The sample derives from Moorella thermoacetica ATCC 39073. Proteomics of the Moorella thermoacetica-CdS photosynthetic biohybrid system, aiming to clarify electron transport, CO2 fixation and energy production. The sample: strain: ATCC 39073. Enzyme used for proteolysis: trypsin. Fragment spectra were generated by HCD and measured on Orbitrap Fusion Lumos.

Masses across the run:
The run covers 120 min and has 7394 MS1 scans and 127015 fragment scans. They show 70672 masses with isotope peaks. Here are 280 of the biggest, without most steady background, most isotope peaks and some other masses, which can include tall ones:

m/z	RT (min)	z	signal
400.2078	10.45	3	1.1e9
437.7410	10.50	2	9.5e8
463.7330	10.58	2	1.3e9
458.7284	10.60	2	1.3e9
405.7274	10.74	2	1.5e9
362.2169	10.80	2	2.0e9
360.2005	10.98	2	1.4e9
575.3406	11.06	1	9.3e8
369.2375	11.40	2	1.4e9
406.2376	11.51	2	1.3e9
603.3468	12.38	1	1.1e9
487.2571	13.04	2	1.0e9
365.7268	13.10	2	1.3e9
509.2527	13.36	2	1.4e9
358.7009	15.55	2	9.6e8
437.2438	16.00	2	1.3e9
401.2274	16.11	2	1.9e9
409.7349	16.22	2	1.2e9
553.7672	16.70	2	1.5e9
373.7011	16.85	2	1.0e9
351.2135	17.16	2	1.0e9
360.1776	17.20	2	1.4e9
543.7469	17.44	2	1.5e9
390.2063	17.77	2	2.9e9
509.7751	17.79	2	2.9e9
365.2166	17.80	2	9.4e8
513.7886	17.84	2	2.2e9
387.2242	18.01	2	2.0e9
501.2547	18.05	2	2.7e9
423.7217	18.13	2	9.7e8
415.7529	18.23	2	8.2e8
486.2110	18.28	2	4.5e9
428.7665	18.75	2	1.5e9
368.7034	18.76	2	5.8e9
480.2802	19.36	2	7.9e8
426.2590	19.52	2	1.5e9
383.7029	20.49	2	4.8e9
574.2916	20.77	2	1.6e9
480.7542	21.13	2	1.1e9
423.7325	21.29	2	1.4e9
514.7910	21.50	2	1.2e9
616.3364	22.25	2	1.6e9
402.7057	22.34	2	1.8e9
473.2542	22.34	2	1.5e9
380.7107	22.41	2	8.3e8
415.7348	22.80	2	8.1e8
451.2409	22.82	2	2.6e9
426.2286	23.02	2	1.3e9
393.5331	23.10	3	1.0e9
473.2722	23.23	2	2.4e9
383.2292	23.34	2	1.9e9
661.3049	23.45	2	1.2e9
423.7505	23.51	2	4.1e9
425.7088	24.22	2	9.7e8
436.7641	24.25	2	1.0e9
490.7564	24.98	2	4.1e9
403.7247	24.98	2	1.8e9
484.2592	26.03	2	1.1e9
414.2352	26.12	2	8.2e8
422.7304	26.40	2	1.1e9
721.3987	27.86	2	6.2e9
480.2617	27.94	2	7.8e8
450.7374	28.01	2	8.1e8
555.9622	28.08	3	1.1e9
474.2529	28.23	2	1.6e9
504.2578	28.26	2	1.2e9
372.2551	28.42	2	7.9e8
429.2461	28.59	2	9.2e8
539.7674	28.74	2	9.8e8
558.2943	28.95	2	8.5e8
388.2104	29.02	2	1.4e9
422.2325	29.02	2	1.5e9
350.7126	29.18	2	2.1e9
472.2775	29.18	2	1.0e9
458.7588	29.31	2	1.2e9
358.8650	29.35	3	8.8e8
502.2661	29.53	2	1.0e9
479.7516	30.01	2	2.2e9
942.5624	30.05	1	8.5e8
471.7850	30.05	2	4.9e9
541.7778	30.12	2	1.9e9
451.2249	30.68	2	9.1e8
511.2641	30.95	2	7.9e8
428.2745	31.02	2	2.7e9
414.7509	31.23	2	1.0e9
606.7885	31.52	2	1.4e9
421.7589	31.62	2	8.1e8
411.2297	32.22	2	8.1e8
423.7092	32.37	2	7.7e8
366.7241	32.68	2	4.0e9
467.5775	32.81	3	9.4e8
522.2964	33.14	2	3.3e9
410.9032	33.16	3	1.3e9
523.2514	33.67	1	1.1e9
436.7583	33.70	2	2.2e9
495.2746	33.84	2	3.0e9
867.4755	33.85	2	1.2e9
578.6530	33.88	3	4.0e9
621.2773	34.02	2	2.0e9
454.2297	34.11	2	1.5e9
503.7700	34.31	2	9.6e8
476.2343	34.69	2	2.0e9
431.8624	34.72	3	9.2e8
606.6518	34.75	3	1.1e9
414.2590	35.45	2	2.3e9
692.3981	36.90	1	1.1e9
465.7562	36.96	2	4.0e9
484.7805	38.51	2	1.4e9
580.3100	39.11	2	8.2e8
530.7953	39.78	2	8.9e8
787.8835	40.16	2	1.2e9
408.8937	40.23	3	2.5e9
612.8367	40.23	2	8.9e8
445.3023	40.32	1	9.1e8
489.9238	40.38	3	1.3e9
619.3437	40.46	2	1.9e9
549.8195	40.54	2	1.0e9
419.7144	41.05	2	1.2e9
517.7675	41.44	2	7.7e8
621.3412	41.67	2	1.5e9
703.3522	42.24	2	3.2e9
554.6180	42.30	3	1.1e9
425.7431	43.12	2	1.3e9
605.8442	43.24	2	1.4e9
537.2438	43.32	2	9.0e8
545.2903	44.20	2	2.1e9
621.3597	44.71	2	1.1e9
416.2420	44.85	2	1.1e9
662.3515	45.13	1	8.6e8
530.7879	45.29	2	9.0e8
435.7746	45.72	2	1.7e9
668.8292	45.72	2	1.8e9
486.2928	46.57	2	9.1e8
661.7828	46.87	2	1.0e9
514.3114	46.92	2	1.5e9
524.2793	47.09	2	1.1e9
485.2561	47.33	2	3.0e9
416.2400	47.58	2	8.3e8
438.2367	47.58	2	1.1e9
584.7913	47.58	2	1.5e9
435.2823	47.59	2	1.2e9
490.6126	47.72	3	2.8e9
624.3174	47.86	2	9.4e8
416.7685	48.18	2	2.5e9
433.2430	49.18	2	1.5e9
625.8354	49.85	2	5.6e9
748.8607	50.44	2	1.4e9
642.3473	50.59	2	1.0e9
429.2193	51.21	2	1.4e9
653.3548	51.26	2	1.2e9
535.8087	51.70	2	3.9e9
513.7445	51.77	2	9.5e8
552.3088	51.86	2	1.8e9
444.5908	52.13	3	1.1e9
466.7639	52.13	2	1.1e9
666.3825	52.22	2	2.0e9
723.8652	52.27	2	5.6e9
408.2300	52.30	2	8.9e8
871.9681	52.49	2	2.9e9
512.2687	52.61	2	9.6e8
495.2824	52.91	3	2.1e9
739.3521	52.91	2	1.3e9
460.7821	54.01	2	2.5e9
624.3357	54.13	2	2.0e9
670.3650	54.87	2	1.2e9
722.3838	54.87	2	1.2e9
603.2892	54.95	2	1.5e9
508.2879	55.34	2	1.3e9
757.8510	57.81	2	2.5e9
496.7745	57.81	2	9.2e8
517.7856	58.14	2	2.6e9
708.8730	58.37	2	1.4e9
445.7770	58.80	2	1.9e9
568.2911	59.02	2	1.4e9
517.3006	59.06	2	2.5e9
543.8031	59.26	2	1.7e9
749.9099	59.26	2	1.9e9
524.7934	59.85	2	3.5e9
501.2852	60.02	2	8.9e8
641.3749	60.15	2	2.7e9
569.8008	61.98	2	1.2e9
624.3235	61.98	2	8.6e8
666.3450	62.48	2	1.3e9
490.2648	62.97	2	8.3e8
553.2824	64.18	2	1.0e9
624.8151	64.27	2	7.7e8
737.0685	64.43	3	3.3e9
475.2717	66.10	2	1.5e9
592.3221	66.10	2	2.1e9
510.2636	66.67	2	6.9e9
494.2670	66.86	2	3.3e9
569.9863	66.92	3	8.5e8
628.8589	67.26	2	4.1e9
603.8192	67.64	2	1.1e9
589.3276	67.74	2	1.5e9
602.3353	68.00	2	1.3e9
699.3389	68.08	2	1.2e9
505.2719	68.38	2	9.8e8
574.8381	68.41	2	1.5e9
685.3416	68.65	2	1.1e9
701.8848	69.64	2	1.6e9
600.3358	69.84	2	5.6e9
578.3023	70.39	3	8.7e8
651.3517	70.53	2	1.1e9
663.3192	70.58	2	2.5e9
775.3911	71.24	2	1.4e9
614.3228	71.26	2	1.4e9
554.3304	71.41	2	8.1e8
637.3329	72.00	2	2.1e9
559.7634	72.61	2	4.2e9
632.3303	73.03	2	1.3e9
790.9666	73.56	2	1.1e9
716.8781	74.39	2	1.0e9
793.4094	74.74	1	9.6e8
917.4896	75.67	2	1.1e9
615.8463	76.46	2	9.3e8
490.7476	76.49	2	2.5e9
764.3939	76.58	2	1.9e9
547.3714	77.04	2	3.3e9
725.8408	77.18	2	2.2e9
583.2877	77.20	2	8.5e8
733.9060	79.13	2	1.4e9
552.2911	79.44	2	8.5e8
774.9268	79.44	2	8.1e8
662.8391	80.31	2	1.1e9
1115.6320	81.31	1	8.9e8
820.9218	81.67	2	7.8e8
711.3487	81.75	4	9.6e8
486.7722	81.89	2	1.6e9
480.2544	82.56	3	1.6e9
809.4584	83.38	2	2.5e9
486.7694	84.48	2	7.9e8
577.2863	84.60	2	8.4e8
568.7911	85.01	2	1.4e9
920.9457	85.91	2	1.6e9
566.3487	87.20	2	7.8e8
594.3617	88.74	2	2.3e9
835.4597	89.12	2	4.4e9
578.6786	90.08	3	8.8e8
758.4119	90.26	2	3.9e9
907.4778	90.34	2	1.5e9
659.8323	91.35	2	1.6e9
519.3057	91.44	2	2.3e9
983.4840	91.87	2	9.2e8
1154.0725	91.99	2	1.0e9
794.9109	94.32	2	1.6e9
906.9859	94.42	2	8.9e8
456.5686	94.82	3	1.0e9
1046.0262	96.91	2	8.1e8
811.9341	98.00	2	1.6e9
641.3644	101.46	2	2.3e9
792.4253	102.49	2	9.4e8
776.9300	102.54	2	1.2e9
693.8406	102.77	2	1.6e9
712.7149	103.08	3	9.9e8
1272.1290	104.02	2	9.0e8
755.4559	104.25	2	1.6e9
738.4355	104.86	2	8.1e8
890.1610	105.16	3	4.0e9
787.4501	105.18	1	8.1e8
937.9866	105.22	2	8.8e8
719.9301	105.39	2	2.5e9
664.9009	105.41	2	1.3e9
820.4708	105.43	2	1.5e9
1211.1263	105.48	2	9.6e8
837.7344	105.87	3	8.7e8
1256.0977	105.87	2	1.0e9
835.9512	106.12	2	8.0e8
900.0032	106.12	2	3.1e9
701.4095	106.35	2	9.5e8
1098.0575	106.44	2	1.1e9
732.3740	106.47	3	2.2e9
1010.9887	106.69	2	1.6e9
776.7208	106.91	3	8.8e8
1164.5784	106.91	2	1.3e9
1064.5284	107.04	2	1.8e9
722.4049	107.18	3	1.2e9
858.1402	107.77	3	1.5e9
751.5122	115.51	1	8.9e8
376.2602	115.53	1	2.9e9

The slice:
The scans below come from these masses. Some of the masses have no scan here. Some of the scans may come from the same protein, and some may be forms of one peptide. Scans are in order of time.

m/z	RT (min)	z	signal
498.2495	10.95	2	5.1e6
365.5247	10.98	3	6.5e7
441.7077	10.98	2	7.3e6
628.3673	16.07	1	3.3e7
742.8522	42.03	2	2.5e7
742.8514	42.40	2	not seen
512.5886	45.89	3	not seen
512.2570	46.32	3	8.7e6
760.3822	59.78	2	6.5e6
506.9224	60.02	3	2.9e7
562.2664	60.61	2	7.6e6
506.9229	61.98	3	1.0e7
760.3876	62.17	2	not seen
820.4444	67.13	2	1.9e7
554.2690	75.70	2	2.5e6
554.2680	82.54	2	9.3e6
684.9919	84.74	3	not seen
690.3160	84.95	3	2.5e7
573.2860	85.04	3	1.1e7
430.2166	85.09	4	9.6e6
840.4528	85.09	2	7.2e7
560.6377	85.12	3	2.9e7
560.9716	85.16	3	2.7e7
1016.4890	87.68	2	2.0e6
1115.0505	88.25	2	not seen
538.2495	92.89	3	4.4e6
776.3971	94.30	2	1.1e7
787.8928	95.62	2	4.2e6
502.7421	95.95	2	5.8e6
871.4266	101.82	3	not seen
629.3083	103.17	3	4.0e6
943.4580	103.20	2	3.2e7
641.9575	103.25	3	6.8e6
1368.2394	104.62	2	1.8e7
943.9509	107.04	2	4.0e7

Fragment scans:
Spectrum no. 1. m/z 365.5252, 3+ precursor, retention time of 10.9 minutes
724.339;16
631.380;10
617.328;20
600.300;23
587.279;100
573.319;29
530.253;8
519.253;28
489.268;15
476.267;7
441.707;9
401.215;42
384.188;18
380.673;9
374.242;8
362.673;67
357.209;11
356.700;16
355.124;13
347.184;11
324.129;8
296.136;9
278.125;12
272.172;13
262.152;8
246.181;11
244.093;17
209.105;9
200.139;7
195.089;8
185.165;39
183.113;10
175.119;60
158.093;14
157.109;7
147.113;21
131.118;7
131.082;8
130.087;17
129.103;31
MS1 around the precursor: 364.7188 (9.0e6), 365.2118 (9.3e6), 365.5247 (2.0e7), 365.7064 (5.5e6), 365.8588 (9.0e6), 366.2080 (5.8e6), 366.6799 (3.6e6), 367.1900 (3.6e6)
Candidate: VISAHGEPER 99%
Peaks accounted for: 157.109 [y1-H2O], 158.093 [y1-NH3], 175.119 [y1], 185.165 [a2], 195.089 [HG internal], 209.105 [AH internal], 278.125 [SAH-H2O internal], 296.136 [SAH internal], 324.129 [HGE internal], 362.673 [y6++], 384.188 [y3-NH3], 401.215 [y3], 441.707 [y8++], 530.253 [y4], 587.279 [y5], 724.339 [y6]

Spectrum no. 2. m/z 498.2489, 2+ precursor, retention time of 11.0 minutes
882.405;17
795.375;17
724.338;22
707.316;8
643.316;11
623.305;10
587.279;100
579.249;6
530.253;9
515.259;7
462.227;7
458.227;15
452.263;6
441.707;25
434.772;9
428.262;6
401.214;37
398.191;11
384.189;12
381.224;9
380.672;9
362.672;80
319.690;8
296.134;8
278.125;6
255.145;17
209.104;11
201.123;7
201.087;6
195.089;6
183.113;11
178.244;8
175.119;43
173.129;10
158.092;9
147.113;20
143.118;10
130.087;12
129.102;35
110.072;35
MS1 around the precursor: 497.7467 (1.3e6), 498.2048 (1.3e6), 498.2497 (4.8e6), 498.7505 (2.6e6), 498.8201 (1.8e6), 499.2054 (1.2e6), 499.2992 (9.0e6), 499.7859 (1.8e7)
Compared with scan 1, this peptide measures about 99.07 Da lighter. The two peak together, so the shorter may have broken off the longer in the ion source. Shared peaks include scan 1's y1, y3, y4, y5, y6, y6++ and y8++.
Candidate: ISAHGEPER 99%
Peaks accounted for: 110.072 [immonium H], 158.092 [y1-NH3], 173.129 [a2], 175.119 [y1], 183.113 [b2-H2O], 195.089 [HG internal], 201.123 [b2], 209.104 [AH internal], 278.125 [SAH-H2O internal], 296.134 [SAH internal], 362.672 [y6++], 384.189 [y3-NH3], 398.191 [y7++], 401.214 [y3], 441.707 [y8++], 530.253 [y4], 587.279 [y5], 707.316 [y6-NH3], 724.338 [y6], 795.375 [y7], 882.405 [y8]

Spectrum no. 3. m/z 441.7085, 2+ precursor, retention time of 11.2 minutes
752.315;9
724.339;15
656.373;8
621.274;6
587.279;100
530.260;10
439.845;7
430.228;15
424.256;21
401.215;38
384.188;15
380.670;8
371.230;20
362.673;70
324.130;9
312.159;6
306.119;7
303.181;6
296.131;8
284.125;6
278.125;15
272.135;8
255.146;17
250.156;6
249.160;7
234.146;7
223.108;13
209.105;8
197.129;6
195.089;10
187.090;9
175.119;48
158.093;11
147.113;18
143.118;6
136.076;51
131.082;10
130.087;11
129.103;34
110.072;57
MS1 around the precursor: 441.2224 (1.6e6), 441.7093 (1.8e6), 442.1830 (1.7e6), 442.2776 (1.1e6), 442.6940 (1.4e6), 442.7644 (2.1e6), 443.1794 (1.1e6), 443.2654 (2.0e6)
Relative to scan 2, this peptide measures about 113.08 Da lighter. The two peak together, so the shorter may have broken off the longer in the ion source. The peaks in common include that scan's y1, y3, y4, y5, y6 and y6++.
Candidate: SAHGEPER 99%
Peaks accounted for: 110.072 [immonium H], 131.082 [a2], 158.093 [y1-NH3], 175.119 [y1], 195.089 [HG internal], 209.105 [AH internal], 278.125 [b3-H2O], 284.125 [GEP internal], 306.119 [HGE-H2O internal], 324.130 [HGE internal], 362.673 [y6++], 384.188 [y3-NH3], 401.215 [y3], 530.260 [y4], 587.279 [y5], 724.339 [y6]

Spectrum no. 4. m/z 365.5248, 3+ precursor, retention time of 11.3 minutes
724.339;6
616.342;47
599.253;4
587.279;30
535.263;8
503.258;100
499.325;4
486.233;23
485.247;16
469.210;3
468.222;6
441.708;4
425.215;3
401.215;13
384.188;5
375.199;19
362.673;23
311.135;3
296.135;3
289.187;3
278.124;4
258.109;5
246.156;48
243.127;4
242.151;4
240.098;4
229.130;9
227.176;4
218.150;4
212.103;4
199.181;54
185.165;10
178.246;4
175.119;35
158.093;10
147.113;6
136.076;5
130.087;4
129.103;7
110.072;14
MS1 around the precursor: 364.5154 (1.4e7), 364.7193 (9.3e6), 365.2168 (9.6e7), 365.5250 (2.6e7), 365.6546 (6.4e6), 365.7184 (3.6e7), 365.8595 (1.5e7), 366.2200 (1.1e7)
Same precursor as scan 1 and at about the same time. Shared peaks include that scan's y1, y3, y5, y6, y6++ and y8++.
Candidate: VISAHGEPER 99%
Peaks accounted for: 110.072 [immonium H], 158.093 [y1-NH3], 175.119 [y1], 185.165 [a2], 278.124 [SAH-H2O internal], 296.135 [SAH internal], 362.673 [y6++], 384.188 [y3-NH3], 401.215 [y3], 441.708 [y8++], 587.279 [y5], 724.339 [y6]

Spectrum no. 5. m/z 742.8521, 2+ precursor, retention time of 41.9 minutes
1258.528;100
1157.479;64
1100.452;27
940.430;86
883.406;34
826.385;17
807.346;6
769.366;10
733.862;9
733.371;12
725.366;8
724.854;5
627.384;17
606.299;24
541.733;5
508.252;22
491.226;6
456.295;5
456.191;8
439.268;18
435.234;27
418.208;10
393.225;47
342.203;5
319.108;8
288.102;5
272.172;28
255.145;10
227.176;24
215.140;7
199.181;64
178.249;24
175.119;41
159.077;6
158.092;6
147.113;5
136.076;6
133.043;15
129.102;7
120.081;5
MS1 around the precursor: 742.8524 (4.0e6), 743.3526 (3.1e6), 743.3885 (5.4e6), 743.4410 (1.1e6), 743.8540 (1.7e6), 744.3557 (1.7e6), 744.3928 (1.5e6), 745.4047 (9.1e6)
Candidate: LITGC[Carbamidomethyl]GGGYGNPYR 99%
Peaks accounted for: 133.043 [immonium C(cam)], 136.076 [immonium Y], 158.092 [y1-NH3], 159.077 [TG internal], 175.119 [y1], 199.181 [a2], 215.140 [IT internal], 227.176 [b2], 319.108 [TGC[Carbamidomethyl] internal], 418.208 [y3-NH3], 435.234 [y3], 606.299 [y5], 769.366 [y6], 826.385 [y7], 883.406 [y8], 940.430 [y9], 1100.452 [y10], 1157.479 [y11], 1258.528 [y12]

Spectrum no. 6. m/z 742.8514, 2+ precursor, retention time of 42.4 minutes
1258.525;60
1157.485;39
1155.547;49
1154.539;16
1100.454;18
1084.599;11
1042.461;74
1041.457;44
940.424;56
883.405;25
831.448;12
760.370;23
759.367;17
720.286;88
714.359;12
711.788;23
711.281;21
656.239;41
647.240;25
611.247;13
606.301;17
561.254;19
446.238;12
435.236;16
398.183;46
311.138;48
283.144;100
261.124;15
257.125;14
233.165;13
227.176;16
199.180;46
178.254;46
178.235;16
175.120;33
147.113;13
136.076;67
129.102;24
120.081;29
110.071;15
Same precursor as scan 5. The peaks in common include scan 5's y1, y3, y5, y8, y9, y10, y11 and y12.
Candidate: LITGC[Carbamidomethyl]GGGYGNPYR 99%
Peaks accounted for: 136.076 [immonium Y], 175.120 [y1], 199.180 [a2], 227.176 [b2], 435.236 [y3], 606.301 [y5], 883.405 [y8], 940.424 [y9], 1100.454 [y10], 1157.485 [y11], 1258.525 [y12]

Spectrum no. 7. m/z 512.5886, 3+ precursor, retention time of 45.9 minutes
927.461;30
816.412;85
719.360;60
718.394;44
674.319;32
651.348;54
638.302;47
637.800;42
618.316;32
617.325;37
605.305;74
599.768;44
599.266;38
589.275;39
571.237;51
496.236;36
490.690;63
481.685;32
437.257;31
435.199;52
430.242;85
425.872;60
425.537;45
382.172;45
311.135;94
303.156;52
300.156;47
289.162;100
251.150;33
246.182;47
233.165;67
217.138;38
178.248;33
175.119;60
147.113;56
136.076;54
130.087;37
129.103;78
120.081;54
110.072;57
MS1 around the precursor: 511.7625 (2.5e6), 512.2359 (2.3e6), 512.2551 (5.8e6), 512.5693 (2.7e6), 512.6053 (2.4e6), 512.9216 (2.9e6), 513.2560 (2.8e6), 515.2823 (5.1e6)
Candidate: FLPWGM[Oxidation]DGGKPGTR as its M+1 isotope 90%
Peaks accounted for: 120.081 [immonium F], 175.119 [y1], 233.165 [a2], 425.537 [y12+++], 425.872 [y12+++ isotope], 430.242 [y4], 496.236 [y10++], 589.275 [y11++], 637.800 [y12++], 638.302 [y12++ isotope], 927.461 [y10-CH4SO]

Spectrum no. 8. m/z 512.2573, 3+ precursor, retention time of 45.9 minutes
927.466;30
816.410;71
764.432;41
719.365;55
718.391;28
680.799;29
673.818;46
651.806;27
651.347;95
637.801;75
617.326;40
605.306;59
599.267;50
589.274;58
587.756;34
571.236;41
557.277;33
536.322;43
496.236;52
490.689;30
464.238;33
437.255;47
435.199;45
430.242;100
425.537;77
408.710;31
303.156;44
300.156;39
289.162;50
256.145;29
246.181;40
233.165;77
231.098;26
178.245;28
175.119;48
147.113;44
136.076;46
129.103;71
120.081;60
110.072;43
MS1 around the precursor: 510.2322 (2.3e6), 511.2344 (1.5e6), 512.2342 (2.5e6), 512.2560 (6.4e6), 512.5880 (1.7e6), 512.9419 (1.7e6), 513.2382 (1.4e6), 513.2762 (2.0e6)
Candidate: FLPWGM[Oxidation]DGGKPGTR 90%
Peaks accounted for: 120.081 [immonium F], 175.119 [y1], 233.165 [a2], 425.537 [y12+++], 430.242 [y4], 464.238 [y10-CH4SO++], 496.236 [y10++], 557.277 [y11-CH4SO++], 589.274 [y11++], 637.801 [y12++], 927.466 [y10-CH4SO]
Looks chimeric with: EEIDVYVR/2 at m/z 511.76, with 437.255 [y3], 536.322 [y4], 651.347 [y5], 764.432 [y6]

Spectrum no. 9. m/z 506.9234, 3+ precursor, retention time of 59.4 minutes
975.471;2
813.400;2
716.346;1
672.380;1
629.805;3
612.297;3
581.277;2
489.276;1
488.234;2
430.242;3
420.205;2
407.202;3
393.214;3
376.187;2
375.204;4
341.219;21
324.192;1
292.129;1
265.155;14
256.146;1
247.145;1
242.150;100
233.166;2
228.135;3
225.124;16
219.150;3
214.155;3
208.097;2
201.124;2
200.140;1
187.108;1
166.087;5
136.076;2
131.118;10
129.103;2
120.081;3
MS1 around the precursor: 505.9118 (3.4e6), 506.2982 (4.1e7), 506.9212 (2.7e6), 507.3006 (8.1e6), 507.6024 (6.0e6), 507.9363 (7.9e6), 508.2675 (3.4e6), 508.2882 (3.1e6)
Compared with scan 8, the neutral mass is about 16.00 Da lighter. Shared peaks include scan 8's y4. Moved by the same mass, divided by the ion's charge: that scan's y10++ to 488.234, y11++ to 581.277, y12++ to 629.805, y12+++ to 420.205.
Candidate: FLPWGMDGGKPGTR 90%
Peaks accounted for: 120.081 [immonium F], 233.166 [a2], 420.205 [y12+++], 430.242 [y4], 488.234 [y10++], 581.277 [y11++], 629.805 [y12++], 672.380 [y7], 975.471 [y10]

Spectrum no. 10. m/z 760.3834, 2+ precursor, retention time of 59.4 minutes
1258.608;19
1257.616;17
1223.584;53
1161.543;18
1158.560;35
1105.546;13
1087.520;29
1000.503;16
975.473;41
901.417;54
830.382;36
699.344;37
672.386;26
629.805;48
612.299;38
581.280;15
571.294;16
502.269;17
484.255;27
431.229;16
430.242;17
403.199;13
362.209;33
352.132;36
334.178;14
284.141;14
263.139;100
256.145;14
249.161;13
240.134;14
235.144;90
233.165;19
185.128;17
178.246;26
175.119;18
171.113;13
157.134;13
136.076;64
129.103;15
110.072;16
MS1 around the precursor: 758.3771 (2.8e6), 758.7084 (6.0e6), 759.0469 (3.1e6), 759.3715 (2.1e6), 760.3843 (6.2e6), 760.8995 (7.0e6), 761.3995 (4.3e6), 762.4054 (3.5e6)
Candidate: FLPWGMDGGKPGTR as its M+1 isotope 90%
Peaks accounted for: 175.119 [y1], 233.165 [a2], 430.242 [y4], 581.280 [y11++], 629.805 [y12++], 672.386 [y7], 901.417 [y9-NH3], 975.473 [y10], 1161.543 [y11], 1258.608 [y12]

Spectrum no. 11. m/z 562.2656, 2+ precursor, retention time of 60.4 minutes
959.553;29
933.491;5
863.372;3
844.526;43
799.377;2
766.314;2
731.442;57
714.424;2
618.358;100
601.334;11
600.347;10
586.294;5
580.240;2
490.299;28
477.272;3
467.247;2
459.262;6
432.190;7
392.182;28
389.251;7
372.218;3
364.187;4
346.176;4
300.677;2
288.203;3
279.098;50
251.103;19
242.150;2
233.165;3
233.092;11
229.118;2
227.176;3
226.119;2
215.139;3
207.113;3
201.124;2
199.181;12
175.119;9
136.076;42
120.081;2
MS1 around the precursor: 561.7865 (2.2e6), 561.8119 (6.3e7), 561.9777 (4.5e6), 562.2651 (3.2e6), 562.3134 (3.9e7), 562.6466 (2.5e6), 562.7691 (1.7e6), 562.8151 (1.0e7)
Candidate: FLPWGM[Oxidation]DGGK 75%; another sequence or form 25%
Peaks accounted for: 120.081 [immonium F], 233.165 [a2], 432.190 [y8++], 580.240 [y6], 766.314 [y7], 799.377 [y8-CH4SO], 863.372 [b7]

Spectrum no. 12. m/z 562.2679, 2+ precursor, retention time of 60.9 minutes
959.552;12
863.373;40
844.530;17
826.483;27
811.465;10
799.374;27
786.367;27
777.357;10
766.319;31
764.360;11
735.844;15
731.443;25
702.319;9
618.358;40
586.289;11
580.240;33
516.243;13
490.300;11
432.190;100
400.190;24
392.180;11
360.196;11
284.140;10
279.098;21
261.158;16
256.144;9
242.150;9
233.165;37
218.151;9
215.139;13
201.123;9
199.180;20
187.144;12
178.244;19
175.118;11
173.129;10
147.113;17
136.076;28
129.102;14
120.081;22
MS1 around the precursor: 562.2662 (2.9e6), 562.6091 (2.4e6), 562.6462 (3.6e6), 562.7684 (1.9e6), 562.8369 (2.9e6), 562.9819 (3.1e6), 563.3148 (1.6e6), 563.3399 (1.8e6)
Candidate: FLPWGM[Oxidation]DGGK 99%
Peaks accounted for: 120.081 [immonium F], 129.102 [y1-H2O], 147.113 [y1], 233.165 [a2], 261.158 [b2], 400.190 [y8-CH4SO++], 432.190 [y8++], 516.243 [y6-CH4SO], 580.240 [y6], 702.319 [y7-CH4SO], 766.319 [y7], 799.374 [y8-CH4SO], 863.373 [b7]

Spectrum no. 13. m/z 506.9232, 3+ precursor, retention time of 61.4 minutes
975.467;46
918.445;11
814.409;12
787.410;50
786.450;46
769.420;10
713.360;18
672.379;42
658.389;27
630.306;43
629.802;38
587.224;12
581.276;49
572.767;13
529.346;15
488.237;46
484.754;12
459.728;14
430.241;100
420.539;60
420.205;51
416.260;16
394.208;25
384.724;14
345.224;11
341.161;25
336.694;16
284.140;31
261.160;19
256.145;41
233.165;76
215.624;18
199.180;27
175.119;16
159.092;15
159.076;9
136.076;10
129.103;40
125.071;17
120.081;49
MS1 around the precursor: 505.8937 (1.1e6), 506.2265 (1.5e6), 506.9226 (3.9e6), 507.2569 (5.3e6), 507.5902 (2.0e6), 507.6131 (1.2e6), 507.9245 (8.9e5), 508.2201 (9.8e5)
Same precursor as scan 9, but 2 min later. Recurring here: scan 9's y4, y7, y10, y10++, y11++, y12++ and y12+++.
Candidate: FLPWGMDGGKPGTR 99%
Peaks accounted for: 120.081 [immonium F], 159.076 [GT internal], 159.092 [immonium W], 175.119 [y1], 215.624 [y4++], 233.165 [a2], 256.145 [PW-CO internal], 261.160 [b2], 284.140 [PW internal], 336.694 [y7++], 341.161 [PWG internal], 394.208 [y8++], 420.205 [y12+++], 420.539 [y12+++ isotope], 430.241 [y4], 459.728 [y9++], 488.237 [y10++], 572.767 [y11-NH3++], 581.276 [y11++], 629.802 [y12++], 630.306 [y12++ isotope], 672.379 [y7], 787.410 [y8], 918.445 [y9], 975.467 [y10]
Looks chimeric with: LLQEIAGLR/2 at m/z 506.81, with 345.224 [y3], 416.260 [y4], 529.346 [y5], 658.389 [y6], 786.450 [y7]

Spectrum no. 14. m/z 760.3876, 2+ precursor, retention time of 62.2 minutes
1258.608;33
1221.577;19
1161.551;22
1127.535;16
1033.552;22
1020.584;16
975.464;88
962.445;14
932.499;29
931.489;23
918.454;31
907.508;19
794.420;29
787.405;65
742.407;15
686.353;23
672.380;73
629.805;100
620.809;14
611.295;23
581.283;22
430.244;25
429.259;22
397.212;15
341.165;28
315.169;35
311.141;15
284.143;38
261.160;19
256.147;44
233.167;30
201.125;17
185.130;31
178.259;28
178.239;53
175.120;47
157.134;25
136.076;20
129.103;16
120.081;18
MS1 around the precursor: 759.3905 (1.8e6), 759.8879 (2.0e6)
Candidate: FLPWGMDGGKPGTR as its M+1 isotope 90%
Peaks accounted for: 120.081 [immonium F], 175.120 [y1], 233.167 [a2], 256.147 [PW-CO internal], 261.160 [b2], 284.143 [PW internal], 341.165 [PWG internal], 430.244 [y4], 581.283 [y11++], 620.809 [y12-H2O++], 629.805 [y12++], 672.380 [y7], 686.353 [y13++], 787.405 [y8], 918.454 [y9], 975.464 [y10], 1161.551 [y11], 1258.608 [y12]

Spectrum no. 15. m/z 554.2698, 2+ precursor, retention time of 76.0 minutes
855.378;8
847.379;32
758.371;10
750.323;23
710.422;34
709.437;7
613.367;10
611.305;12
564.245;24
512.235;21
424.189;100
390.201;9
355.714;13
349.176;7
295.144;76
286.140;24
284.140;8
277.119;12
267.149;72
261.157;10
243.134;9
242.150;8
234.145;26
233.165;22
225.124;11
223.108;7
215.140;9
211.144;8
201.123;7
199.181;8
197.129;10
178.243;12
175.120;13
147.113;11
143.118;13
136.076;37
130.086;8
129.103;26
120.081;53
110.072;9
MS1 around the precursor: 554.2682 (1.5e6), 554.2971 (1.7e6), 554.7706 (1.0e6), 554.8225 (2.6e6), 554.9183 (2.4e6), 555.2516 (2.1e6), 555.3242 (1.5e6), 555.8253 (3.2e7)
Relative to scan 12, this peptide measures about 16.00 Da lighter. Shared peaks include that scan's b2 and y1. Shifted by that mass, divided by the ion's charge: scan 12's b7 to 847.379, y6 to 564.245, y7 to 750.323, y8++ to 424.189.
Candidate: FLPWGMDGGK 99%
Peaks accounted for: 120.081 [immonium F], 129.103 [y1-H2O], 130.086 [y1-NH3], 147.113 [y1], 233.165 [a2], 261.157 [b2], 424.189 [y8++], 564.245 [y6], 750.323 [y7], 847.379 [b7]

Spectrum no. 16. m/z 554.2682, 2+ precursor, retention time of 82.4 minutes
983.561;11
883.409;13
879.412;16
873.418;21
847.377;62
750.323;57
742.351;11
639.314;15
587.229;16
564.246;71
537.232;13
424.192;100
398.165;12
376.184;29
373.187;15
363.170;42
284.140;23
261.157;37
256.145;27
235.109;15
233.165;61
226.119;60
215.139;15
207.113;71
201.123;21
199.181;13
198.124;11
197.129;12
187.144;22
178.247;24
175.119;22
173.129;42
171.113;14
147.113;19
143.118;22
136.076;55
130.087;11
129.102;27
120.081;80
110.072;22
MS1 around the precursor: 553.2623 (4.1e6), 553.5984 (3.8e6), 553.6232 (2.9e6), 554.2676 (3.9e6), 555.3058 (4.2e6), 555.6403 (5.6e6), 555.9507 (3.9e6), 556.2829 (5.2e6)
Same precursor as scan 15, but 6 min later. Recurring here: that scan's b2, b7, y1, y6, y7 and y8++.
Candidate: FLPWGMDGGK 99%
Peaks accounted for: 120.081 [immonium F], 129.102 [y1-H2O], 130.087 [y1-NH3], 147.113 [y1], 233.165 [a2], 256.145 [PW-CO internal], 261.157 [b2], 284.140 [PW internal], 376.184 [y4], 424.192 [y8++], 564.246 [y6], 587.229 [PWGMD internal], 750.323 [y7], 847.377 [b7]

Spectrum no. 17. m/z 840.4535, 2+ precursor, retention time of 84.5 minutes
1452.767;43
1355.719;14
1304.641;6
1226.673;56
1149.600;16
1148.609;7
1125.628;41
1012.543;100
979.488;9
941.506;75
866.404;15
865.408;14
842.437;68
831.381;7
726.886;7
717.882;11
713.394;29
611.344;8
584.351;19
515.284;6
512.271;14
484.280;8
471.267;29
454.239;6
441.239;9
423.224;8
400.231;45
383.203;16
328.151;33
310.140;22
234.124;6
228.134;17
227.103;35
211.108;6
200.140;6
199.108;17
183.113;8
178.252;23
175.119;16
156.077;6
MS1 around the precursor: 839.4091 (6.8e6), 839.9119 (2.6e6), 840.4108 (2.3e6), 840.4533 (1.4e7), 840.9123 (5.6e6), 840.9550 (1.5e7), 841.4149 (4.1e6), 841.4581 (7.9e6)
Candidate: LNPETLAVEELAPQR 99%
Peaks accounted for: 175.119 [y1], 199.108 [PE-CO internal], 200.140 [a2], 211.108 [b2-NH3], 227.103 [PE internal], 228.134 [b2], 310.140 [PET-H2O internal], 328.151 [PET internal], 383.203 [y3-NH3], 400.231 [y3], 454.239 [y4-NH3], 471.267 [y4], 512.271 [PETLA internal], 584.351 [y5], 611.344 [PETLAV internal], 713.394 [y6], 717.882 [y13-H2O++], 726.886 [y13++], 842.437 [y7], 941.506 [y8], 1012.543 [y9], 1125.628 [y10], 1226.673 [y11], 1355.719 [y12], 1452.767 [y13]

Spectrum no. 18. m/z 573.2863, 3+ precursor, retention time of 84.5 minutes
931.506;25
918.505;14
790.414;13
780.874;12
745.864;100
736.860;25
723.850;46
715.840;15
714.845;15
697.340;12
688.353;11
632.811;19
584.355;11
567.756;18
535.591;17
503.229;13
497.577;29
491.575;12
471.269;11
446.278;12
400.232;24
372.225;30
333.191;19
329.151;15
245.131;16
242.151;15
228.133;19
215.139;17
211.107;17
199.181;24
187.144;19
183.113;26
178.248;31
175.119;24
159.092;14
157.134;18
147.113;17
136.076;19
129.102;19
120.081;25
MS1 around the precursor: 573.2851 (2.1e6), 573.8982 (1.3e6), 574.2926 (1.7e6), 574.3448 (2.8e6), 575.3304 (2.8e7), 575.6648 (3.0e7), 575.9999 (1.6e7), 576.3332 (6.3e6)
Against scan 17, this peptide measures about 37.94 Da heavier. Shared peaks include that scan's b2, y1, y3, y4 and y5. Moved by the same mass, divided by the ion's charge: that scan's y13++ to 745.864.
Candidate: LNPETLAVEELAPQR with a calcium ion in place of two protons (+37.947 Da); the site is not settled 90%
Peaks accounted for: 175.119 [y1], 211.107 [b2-NH3], 228.133 [b2], 400.232 [y3], 471.269 [y4], 497.577 [y13+++], 535.591 [y14+++], 584.355 [y5], 632.811 [y11++], 697.340 [y12++], 736.860 [y13-H2O++], 745.864 [y13++]

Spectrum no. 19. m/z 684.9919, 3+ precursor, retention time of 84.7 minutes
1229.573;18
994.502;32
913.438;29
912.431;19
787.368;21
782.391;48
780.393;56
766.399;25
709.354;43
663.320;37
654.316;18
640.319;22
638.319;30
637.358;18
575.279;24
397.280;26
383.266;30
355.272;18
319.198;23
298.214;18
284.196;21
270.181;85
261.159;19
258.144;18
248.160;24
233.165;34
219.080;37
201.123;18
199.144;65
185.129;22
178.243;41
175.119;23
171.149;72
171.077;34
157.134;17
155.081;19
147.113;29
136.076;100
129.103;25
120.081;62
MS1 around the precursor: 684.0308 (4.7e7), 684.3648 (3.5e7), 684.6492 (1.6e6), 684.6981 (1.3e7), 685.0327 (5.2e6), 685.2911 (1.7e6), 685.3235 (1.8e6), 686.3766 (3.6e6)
Candidate: YGFLVDQYALNTAGGGAGEK with a sodium ion in place of a proton (+21.982 Da); the site is not settled 40%; another sequence or form 60%
Peaks accounted for: 120.081 [immonium F], 129.103 [y1-H2O], 136.076 [immonium Y], 147.113 [y1], 258.144 [y2-H2O], 575.279 [y7]

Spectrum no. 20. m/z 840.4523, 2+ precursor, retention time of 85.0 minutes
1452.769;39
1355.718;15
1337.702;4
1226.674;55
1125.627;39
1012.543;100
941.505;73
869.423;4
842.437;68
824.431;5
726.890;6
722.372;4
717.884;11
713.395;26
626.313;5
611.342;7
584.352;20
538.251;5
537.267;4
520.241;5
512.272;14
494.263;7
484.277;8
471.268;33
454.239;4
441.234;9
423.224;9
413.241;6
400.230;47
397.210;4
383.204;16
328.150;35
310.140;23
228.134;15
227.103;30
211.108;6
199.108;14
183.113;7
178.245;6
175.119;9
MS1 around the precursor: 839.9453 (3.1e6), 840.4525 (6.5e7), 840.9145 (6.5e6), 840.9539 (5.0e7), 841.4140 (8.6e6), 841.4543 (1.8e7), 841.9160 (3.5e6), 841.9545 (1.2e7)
The same precursor as scan 17 and at about the same time. Recurring here: that scan's y7, y8, y9, y10, y11, y12, y13 and y13++.
Candidate: LNPETLAVEELAPQR 99%
Peaks accounted for: 175.119 [y1], 199.108 [PE-CO internal], 211.108 [b2-NH3], 227.103 [PE internal], 228.134 [b2], 310.140 [PET-H2O internal], 328.150 [PET internal], 383.204 [y3-NH3], 400.230 [y3], 413.241 [LAVE internal], 441.234 [PETL internal], 454.239 [y4-NH3], 471.268 [y4], 512.272 [PETLA internal], 537.267 [b5-H2O], 538.251 [b5-NH3], 584.352 [y5], 611.342 [PETLAV internal], 713.395 [y6], 717.884 [y13-H2O++], 722.372 [b7-NH3], 726.890 [y13++], 824.431 [y7-H2O], 842.437 [y7], 941.505 [y8], 1012.543 [y9], 1125.627 [y10], 1226.674 [y11], 1337.702 [y12-H2O], 1355.718 [y12], 1452.769 [y13]

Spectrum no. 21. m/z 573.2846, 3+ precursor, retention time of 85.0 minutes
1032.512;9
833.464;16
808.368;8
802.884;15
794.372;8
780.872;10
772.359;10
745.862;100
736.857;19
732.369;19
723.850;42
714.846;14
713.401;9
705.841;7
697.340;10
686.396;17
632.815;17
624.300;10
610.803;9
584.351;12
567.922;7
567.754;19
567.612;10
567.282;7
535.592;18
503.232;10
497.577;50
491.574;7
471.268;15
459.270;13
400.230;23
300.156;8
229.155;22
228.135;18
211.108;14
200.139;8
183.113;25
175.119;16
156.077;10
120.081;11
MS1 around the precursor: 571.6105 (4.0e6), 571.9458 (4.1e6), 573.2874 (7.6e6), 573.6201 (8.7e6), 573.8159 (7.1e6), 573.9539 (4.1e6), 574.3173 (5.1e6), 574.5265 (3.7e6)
The same precursor as scan 18 and at about the same time. The peaks in common include that scan's y3, y4, y5, y11++, y12++, y13++, y13+++ and y14+++.
Candidate: LNPETLAVEELAPQR and a calcium ion in place of two protons (+37.947 Da), position not fixed by the fragments 90%
Peaks accounted for: 175.119 [y1], 200.139 [a2], 211.108 [b2-NH3], 228.135 [b2], 400.230 [y3], 471.268 [y4], 497.577 [y13+++], 535.592 [y14+++], 567.282 [precursor-H2O+++], 567.612 [precursor-NH3+++], 584.351 [y5], 624.300 [y11-NH3++], 632.815 [y11++], 697.340 [y12++], 713.401 [y6], 736.857 [y13-H2O++], 745.862 [y13++], 794.372 [y14-NH3++], 802.884 [y14++]

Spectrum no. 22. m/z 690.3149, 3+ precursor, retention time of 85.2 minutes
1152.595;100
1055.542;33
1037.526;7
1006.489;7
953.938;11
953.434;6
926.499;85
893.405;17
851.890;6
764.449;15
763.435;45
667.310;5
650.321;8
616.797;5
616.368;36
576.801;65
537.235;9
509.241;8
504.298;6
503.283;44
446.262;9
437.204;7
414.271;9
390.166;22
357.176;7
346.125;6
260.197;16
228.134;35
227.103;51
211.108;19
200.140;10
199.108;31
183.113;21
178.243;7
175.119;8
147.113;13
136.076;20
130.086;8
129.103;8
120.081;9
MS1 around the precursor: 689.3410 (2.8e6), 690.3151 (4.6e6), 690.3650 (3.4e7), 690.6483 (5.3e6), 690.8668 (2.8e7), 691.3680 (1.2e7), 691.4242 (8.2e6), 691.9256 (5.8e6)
Candidate: no reliable match

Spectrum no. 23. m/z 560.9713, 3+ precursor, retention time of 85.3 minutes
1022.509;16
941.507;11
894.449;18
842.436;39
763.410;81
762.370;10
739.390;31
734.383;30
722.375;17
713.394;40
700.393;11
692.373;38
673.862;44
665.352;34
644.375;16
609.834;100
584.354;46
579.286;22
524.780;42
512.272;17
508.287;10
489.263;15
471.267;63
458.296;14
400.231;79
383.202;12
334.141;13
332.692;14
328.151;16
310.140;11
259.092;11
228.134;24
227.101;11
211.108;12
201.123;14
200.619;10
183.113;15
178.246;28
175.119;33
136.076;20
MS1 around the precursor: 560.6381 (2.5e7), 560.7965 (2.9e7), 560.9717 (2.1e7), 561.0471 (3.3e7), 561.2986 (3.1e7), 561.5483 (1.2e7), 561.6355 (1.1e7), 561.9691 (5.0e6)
Candidate: LNPETLAVEELAPQR as its M+1 isotope 99%
Peaks accounted for: 175.119 [y1], 200.619 [y3++], 211.108 [b2-NH3], 228.134 [b2], 310.140 [PET-H2O internal], 328.151 [PET internal], 383.202 [y3-NH3], 400.231 [y3], 471.267 [y4], 512.272 [PETLA internal], 584.354 [y5], 713.394 [y6], 722.375 [b7-NH3], 842.436 [y7], 941.507 [y8]

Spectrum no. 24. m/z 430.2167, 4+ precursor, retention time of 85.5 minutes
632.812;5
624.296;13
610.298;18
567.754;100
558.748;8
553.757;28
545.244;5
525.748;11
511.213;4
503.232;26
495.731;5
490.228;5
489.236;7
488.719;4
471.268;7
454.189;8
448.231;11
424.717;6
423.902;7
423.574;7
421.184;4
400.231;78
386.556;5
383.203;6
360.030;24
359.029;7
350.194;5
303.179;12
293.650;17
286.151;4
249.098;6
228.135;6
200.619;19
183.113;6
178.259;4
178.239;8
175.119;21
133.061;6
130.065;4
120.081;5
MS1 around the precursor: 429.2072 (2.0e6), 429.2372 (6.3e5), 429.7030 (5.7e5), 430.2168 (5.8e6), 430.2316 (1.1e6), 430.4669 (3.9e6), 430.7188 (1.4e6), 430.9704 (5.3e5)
The same neutral mass as scan 18, at another charge. A modification may sit on another residue here, which would move the fragments between the two sites. Recurring here: that scan's b2, y1, y3, y4 and y11++.
Candidate: LNPETLAVEELAPQR, carrying a calcium ion in place of two protons (+37.947 Da) at an undetermined site 90%
Peaks accounted for: 175.119 [y1], 200.619 [y3++], 228.135 [b2], 286.151 [y2-NH3], 303.179 [y2], 383.203 [y3-NH3], 400.231 [y3], 471.268 [y4], 490.228 [y8++], 525.748 [y9++], 624.296 [y11-NH3++], 632.812 [y11++]

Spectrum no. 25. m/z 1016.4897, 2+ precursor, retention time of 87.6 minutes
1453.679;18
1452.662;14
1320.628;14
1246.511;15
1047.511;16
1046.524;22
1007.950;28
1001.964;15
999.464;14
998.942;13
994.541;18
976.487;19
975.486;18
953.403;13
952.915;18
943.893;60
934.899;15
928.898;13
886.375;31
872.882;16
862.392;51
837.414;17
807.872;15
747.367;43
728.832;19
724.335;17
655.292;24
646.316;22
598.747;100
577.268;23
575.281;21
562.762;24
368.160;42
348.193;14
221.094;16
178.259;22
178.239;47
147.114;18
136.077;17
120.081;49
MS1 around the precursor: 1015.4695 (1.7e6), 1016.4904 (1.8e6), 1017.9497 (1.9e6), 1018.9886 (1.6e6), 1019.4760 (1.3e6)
Candidate: YGFLVDQYALN[Deamidated]TAGGGAGEK 99%
Peaks accounted for: 120.081 [immonium F], 136.077 [immonium Y], 147.114 [y1], 221.094 [b2], 348.193 [YAL internal], 368.160 [b3], 575.281 [y7], 646.316 [y8], 747.367 [y9], 862.392 [y10], 975.486 [y11], 976.487 [y11 isotope], 1046.524 [y12], 1320.628 [y14-NH3], 1452.662 [y15]

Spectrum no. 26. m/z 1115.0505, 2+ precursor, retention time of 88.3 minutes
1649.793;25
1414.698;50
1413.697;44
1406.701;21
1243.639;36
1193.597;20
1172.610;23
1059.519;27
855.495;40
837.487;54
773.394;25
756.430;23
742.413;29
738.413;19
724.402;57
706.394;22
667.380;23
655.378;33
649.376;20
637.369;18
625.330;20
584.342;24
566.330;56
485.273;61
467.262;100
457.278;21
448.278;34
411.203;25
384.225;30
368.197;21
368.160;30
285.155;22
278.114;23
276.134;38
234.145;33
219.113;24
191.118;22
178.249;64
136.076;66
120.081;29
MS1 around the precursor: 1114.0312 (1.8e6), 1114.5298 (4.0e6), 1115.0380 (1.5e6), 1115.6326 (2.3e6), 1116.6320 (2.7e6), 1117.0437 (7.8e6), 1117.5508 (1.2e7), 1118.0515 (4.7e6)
Candidate: YGFLVDQYALNTAGGGAGEK[Acetyl]R 25%; another sequence or form 75%
Peaks accounted for: 120.081 [immonium F], 136.076 [immonium Y], 368.160 [b3], 773.394 [y8], 1059.519 [y11], 1172.610 [y12], 1243.639 [y13], 1406.701 [y14], 1649.793 [y16]

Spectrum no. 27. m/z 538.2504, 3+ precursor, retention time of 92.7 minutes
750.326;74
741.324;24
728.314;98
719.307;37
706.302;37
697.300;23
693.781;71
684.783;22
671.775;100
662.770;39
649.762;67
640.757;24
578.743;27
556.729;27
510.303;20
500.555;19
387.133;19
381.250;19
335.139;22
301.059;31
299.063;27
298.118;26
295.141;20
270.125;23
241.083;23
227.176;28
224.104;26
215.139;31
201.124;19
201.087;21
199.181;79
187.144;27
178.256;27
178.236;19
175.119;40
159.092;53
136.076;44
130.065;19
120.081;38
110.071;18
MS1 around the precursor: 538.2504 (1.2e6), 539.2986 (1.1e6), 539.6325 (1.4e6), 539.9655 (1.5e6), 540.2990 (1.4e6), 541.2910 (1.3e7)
Candidate: none found

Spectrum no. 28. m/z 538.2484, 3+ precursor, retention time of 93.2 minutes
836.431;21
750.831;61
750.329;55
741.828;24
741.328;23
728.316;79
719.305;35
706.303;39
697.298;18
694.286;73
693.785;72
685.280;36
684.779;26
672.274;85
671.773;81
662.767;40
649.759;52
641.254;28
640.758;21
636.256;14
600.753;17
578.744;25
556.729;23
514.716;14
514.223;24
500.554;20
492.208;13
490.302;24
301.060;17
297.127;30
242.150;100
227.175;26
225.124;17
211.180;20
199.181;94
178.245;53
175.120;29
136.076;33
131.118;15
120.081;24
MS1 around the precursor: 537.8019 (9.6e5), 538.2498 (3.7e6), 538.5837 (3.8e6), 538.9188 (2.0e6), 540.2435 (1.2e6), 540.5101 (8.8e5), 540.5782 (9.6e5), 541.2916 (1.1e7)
Candidate: unassigned

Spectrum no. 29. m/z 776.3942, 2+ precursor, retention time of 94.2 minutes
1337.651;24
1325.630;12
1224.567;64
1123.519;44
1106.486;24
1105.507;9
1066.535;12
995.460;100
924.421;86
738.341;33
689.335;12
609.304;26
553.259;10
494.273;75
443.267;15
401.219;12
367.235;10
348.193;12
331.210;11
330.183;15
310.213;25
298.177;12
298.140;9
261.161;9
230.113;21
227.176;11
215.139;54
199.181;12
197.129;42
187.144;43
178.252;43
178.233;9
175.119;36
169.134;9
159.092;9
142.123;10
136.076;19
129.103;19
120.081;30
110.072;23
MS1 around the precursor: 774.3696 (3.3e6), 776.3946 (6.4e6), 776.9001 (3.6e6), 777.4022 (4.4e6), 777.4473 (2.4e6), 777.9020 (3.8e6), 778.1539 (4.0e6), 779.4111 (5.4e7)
Candidate: ITLTQAWEDYGVR 99%
Peaks accounted for: 136.076 [immonium Y], 159.092 [immonium W], 175.119 [y1], 187.144 [a2], 197.129 [b2-H2O], 215.139 [b2], 230.113 [TQ internal], 310.213 [b3-H2O], 331.210 [y3], 494.273 [y4], 553.259 [y9-H2O++], 609.304 [y5], 738.341 [y6], 924.421 [y7], 995.460 [y8], 1105.507 [y9-H2O], 1106.486 [y9-NH3], 1123.519 [y9], 1224.567 [y10], 1337.651 [y11]

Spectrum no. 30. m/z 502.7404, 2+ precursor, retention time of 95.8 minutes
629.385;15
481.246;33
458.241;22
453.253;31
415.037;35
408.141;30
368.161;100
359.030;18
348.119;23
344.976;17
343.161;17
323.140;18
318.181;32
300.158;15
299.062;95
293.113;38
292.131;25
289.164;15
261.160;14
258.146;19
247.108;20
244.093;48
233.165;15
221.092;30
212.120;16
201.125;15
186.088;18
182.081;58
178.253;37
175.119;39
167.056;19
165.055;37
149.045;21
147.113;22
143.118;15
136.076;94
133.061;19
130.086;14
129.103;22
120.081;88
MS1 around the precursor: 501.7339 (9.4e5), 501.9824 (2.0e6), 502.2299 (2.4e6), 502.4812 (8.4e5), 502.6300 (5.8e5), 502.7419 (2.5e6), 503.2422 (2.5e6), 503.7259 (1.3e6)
Candidate: YGFLVDQY 95%
Peaks accounted for: 120.081 [immonium F], 136.076 [immonium Y], 182.081 [y1], 221.092 [b2], 292.131 [y2-H2O], 293.113 [y2-NH3], 318.181 [GFL internal], 343.161 [VDQ internal], 368.161 [b3], 408.141 [y3-NH3], 453.253 [a4], 481.246 [b4]

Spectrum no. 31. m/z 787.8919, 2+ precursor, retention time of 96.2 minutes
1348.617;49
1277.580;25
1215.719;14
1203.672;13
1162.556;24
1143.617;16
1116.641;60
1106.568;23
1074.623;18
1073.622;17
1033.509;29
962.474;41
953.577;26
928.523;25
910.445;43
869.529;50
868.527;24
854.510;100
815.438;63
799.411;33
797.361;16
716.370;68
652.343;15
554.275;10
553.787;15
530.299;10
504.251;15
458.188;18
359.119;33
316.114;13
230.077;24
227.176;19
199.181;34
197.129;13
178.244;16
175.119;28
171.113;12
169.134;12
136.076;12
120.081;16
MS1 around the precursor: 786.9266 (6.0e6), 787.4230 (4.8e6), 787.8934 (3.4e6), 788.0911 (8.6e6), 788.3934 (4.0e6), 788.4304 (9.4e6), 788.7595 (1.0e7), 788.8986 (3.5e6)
Candidate: ILADEAYFTATFGR 90%
Peaks accounted for: 120.081 [immonium F], 136.076 [immonium Y], 175.119 [y1], 199.181 [a2], 227.176 [b2], 316.114 [ADE internal], 652.343 [y6], 799.411 [y7], 962.474 [y8], 1033.509 [y9], 1162.556 [y10], 1277.580 [y11], 1348.617 [y12]

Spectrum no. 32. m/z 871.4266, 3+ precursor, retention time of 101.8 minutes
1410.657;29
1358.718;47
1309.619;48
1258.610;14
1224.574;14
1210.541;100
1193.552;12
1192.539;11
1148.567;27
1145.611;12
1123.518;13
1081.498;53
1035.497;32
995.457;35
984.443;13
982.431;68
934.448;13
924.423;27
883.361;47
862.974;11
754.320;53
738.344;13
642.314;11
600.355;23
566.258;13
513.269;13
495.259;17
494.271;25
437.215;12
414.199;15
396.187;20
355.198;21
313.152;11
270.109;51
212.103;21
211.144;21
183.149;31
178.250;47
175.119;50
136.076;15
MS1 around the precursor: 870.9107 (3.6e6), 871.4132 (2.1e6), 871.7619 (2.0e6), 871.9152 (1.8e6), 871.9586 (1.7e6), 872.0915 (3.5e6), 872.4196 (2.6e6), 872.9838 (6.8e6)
Against scan 29, the neutral mass is about 1060.48 Da heavier. The peaks in common include that scan's y1, y4, y6, y7, y8, y9 and y10.
Candidate: VQEDVRNGYITLTQAWEDYGVR 90%
Peaks accounted for: 136.076 [immonium Y], 175.119 [y1], 494.271 [y4], 738.344 [y6], 924.423 [y7], 934.448 [y16-H2O++], 995.457 [y8], 1123.518 [y9], 1224.574 [y10], 1258.610 [b11-NH3]
Looks chimeric with: GTATTVEVVEGMEFDR/2 at m/z 870.91, with 437.215 [y3], 566.258 [y4], 754.320 [y6], 883.361 [y7], 982.431 [y8], 1081.498 [y9], 1210.541 [y10], 1309.619 [y11], 1410.657 [y12]

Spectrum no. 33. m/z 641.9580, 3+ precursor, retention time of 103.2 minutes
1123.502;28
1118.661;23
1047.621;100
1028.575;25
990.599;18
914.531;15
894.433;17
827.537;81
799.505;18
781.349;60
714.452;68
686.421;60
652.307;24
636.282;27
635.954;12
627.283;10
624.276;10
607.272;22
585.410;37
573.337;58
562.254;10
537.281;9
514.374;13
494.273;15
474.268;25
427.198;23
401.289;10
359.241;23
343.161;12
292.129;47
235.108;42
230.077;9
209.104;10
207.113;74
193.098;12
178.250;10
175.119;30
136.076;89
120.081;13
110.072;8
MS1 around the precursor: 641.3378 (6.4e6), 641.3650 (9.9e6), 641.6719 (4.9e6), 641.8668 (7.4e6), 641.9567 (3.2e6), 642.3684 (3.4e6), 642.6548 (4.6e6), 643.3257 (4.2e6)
Candidate: none found

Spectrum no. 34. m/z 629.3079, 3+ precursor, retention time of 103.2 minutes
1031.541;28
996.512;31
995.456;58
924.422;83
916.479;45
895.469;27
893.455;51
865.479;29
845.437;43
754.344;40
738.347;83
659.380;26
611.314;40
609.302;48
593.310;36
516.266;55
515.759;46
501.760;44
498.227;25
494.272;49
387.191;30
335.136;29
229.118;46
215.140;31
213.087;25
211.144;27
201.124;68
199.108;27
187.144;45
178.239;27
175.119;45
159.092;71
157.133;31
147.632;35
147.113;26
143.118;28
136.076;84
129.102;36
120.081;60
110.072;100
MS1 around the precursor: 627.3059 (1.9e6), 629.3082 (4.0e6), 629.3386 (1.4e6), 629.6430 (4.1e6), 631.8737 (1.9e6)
Relative to scan 29, the neutral mass is about 334.13 Da heavier. Recurring here: scan 29's y1, y4, y5, y6, y7 and y8.
Candidate: NGYITLTQAWEDYGVR 90%
Peaks accounted for: 136.076 [immonium Y], 159.092 [immonium W], 175.119 [y1], 335.136 [b3], 494.272 [y4], 498.227 [y8++], 609.302 [y5], 738.347 [y6], 924.422 [y7], 995.456 [y8]

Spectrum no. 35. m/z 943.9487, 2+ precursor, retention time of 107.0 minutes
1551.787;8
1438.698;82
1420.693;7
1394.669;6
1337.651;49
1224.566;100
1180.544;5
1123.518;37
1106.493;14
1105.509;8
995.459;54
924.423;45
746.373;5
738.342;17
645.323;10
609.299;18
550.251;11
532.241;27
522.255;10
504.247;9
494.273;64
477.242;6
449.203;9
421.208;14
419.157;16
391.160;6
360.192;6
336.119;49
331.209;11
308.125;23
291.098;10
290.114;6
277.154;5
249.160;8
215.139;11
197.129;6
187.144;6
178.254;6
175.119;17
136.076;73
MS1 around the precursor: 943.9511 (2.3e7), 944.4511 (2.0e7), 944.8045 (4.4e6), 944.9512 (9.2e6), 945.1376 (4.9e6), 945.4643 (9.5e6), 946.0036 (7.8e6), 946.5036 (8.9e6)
Against scan 34, the neutral mass is about 0.98 Da heavier. Shared peaks include scan 34's y1, y4, y5, y6, y7 and y8. Shifted by that mass: scan 34's b3 to 336.119.
Candidate: N[Deamidated]GYITLTQAWEDYGVR 98%
Peaks accounted for: 136.076 [immonium Y], 175.119 [y1], 187.144 [IT-CO internal], 197.129 [IT-H2O internal], 215.139 [IT internal], 249.160 [YI-CO internal], 277.154 [YI internal], 308.125 [a3], 331.209 [y3], 336.119 [b3], 421.208 [a4], 449.203 [b4], 477.242 [y4-NH3], 494.273 [y4], 522.255 [a5], 532.241 [b5-H2O], 550.251 [b5], 609.299 [y5], 645.323 [b6-H2O], 738.342 [y6], 746.373 [b7-H2O], 924.423 [y7], 995.459 [y8], 1105.509 [y9-H2O], 1106.493 [y9-NH3], 1123.518 [y9], 1224.566 [y10], 1337.651 [y11], 1420.693 [y12-H2O], 1438.698 [y12], 1551.787 [y13]

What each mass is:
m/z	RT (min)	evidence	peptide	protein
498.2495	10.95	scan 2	ISAHGEPER	5-oxoprolinase (ATP-hydrolyzing) (Q2RH25)
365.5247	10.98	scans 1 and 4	VISAHGEPER	5-oxoprolinase (ATP-hydrolyzing) (Q2RH25)
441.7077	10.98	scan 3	SAHGEPER	5-oxoprolinase (ATP-hydrolyzing) (Q2RH25)
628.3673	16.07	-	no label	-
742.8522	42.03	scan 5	LITGC[Carbamidomethyl]GGGYGNPYR	5-oxoprolinase (ATP-hydrolyzing) (Q2RH25)
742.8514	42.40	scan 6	LITGC[Carbamidomethyl]GGGYGNPYR	5-oxoprolinase (ATP-hydrolyzing) (Q2RH25)
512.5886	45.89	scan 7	FLPWGM[Oxidation]DGGKPGTR as its M+1 isotope	5-oxoprolinase (ATP-hydrolyzing) (Q2RH25)
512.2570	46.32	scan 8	FLPWGM[Oxidation]DGGKPGTR	5-oxoprolinase (ATP-hydrolyzing) (Q2RH25)
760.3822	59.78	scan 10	FLPWGMDGGKPGTR as its M+1 isotope	5-oxoprolinase (ATP-hydrolyzing) (Q2RH25)
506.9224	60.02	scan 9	FLPWGMDGGKPGTR	5-oxoprolinase (ATP-hydrolyzing) (Q2RH25)
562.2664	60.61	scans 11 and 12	FLPWGM[Oxidation]DGGK	5-oxoprolinase (ATP-hydrolyzing) (Q2RH25)
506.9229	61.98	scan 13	FLPWGMDGGKPGTR	5-oxoprolinase (ATP-hydrolyzing) (Q2RH25)
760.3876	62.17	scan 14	FLPWGMDGGKPGTR as its M+1 isotope	5-oxoprolinase (ATP-hydrolyzing) (Q2RH25)
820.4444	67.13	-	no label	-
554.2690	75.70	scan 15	FLPWGMDGGK	5-oxoprolinase (ATP-hydrolyzing) (Q2RH25)
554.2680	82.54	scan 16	FLPWGMDGGK	5-oxoprolinase (ATP-hydrolyzing) (Q2RH25)
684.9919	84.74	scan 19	YGFLVDQYALNTAGGGAGEK, carrying a sodium ion in place of a proton (+21.982 Da) at an undetermined site (only a guess)	5-oxoprolinase (ATP-hydrolyzing) (Q2RH25), if the peptide is right
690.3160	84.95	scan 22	no label	-
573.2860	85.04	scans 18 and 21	LNPETLAVEELAPQR and a calcium ion in place of two protons (+37.947 Da), position not fixed by the fragments	5-oxoprolinase (ATP-hydrolyzing) (Q2RH25)
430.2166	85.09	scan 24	LNPETLAVEELAPQR with a calcium ion in place of two protons (+37.947 Da) (unlocalised)	5-oxoprolinase (ATP-hydrolyzing) (Q2RH25)
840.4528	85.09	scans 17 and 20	LNPETLAVEELAPQR	5-oxoprolinase (ATP-hydrolyzing) (Q2RH25)
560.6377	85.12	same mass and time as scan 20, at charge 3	LNPETLAVEELAPQR	5-oxoprolinase (ATP-hydrolyzing) (Q2RH25)
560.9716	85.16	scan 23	LNPETLAVEELAPQR as its M+1 isotope	5-oxoprolinase (ATP-hydrolyzing) (Q2RH25)
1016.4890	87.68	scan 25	YGFLVDQYALN[Deamidated]TAGGGAGEK	5-oxoprolinase (ATP-hydrolyzing) (Q2RH25)
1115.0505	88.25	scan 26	YGFLVDQYALNTAGGGAGEK[Acetyl]R (only a guess)	5-oxoprolinase (ATP-hydrolyzing) (Q2RH25), if the peptide is right
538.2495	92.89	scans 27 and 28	no label	-
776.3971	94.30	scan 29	ITLTQAWEDYGVR	5-oxoprolinase (ATP-hydrolyzing) (Q2RH25)
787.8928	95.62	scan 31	ILADEAYFTATFGR	5-oxoprolinase (ATP-hydrolyzing) (Q2RH25)
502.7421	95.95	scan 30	YGFLVDQY	5-oxoprolinase (ATP-hydrolyzing) (Q2RH25)
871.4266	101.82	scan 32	VQEDVRNGYITLTQAWEDYGVR	5-oxoprolinase (ATP-hydrolyzing) (Q2RH25)
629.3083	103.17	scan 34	NGYITLTQAWEDYGVR	5-oxoprolinase (ATP-hydrolyzing) (Q2RH25)
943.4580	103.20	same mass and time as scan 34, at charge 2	NGYITLTQAWEDYGVR	5-oxoprolinase (ATP-hydrolyzing) (Q2RH25)
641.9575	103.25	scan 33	no label	-
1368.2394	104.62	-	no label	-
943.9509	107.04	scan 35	N[Deamidated]GYITLTQAWEDYGVR	5-oxoprolinase (ATP-hydrolyzing) (Q2RH25)

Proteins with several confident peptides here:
- Scans 1, 2, 3, 4, 5, 6, 7, 8, 9, 10, 12, 13, 14, 15, 16, 17, 18, 20, 21, 23, 24, 25, 29, 30, 31, 32, 34 and 35: 13 peptides of 5-oxoprolinase (ATP-hydrolyzing) (Moth_1966, Q2RH25). These scans cover residues 435-454, 466-479, 482-495, 500-509, 527-540 and 546-582 of its 589 residues. Scans 11, 19 and 26 may belong here too.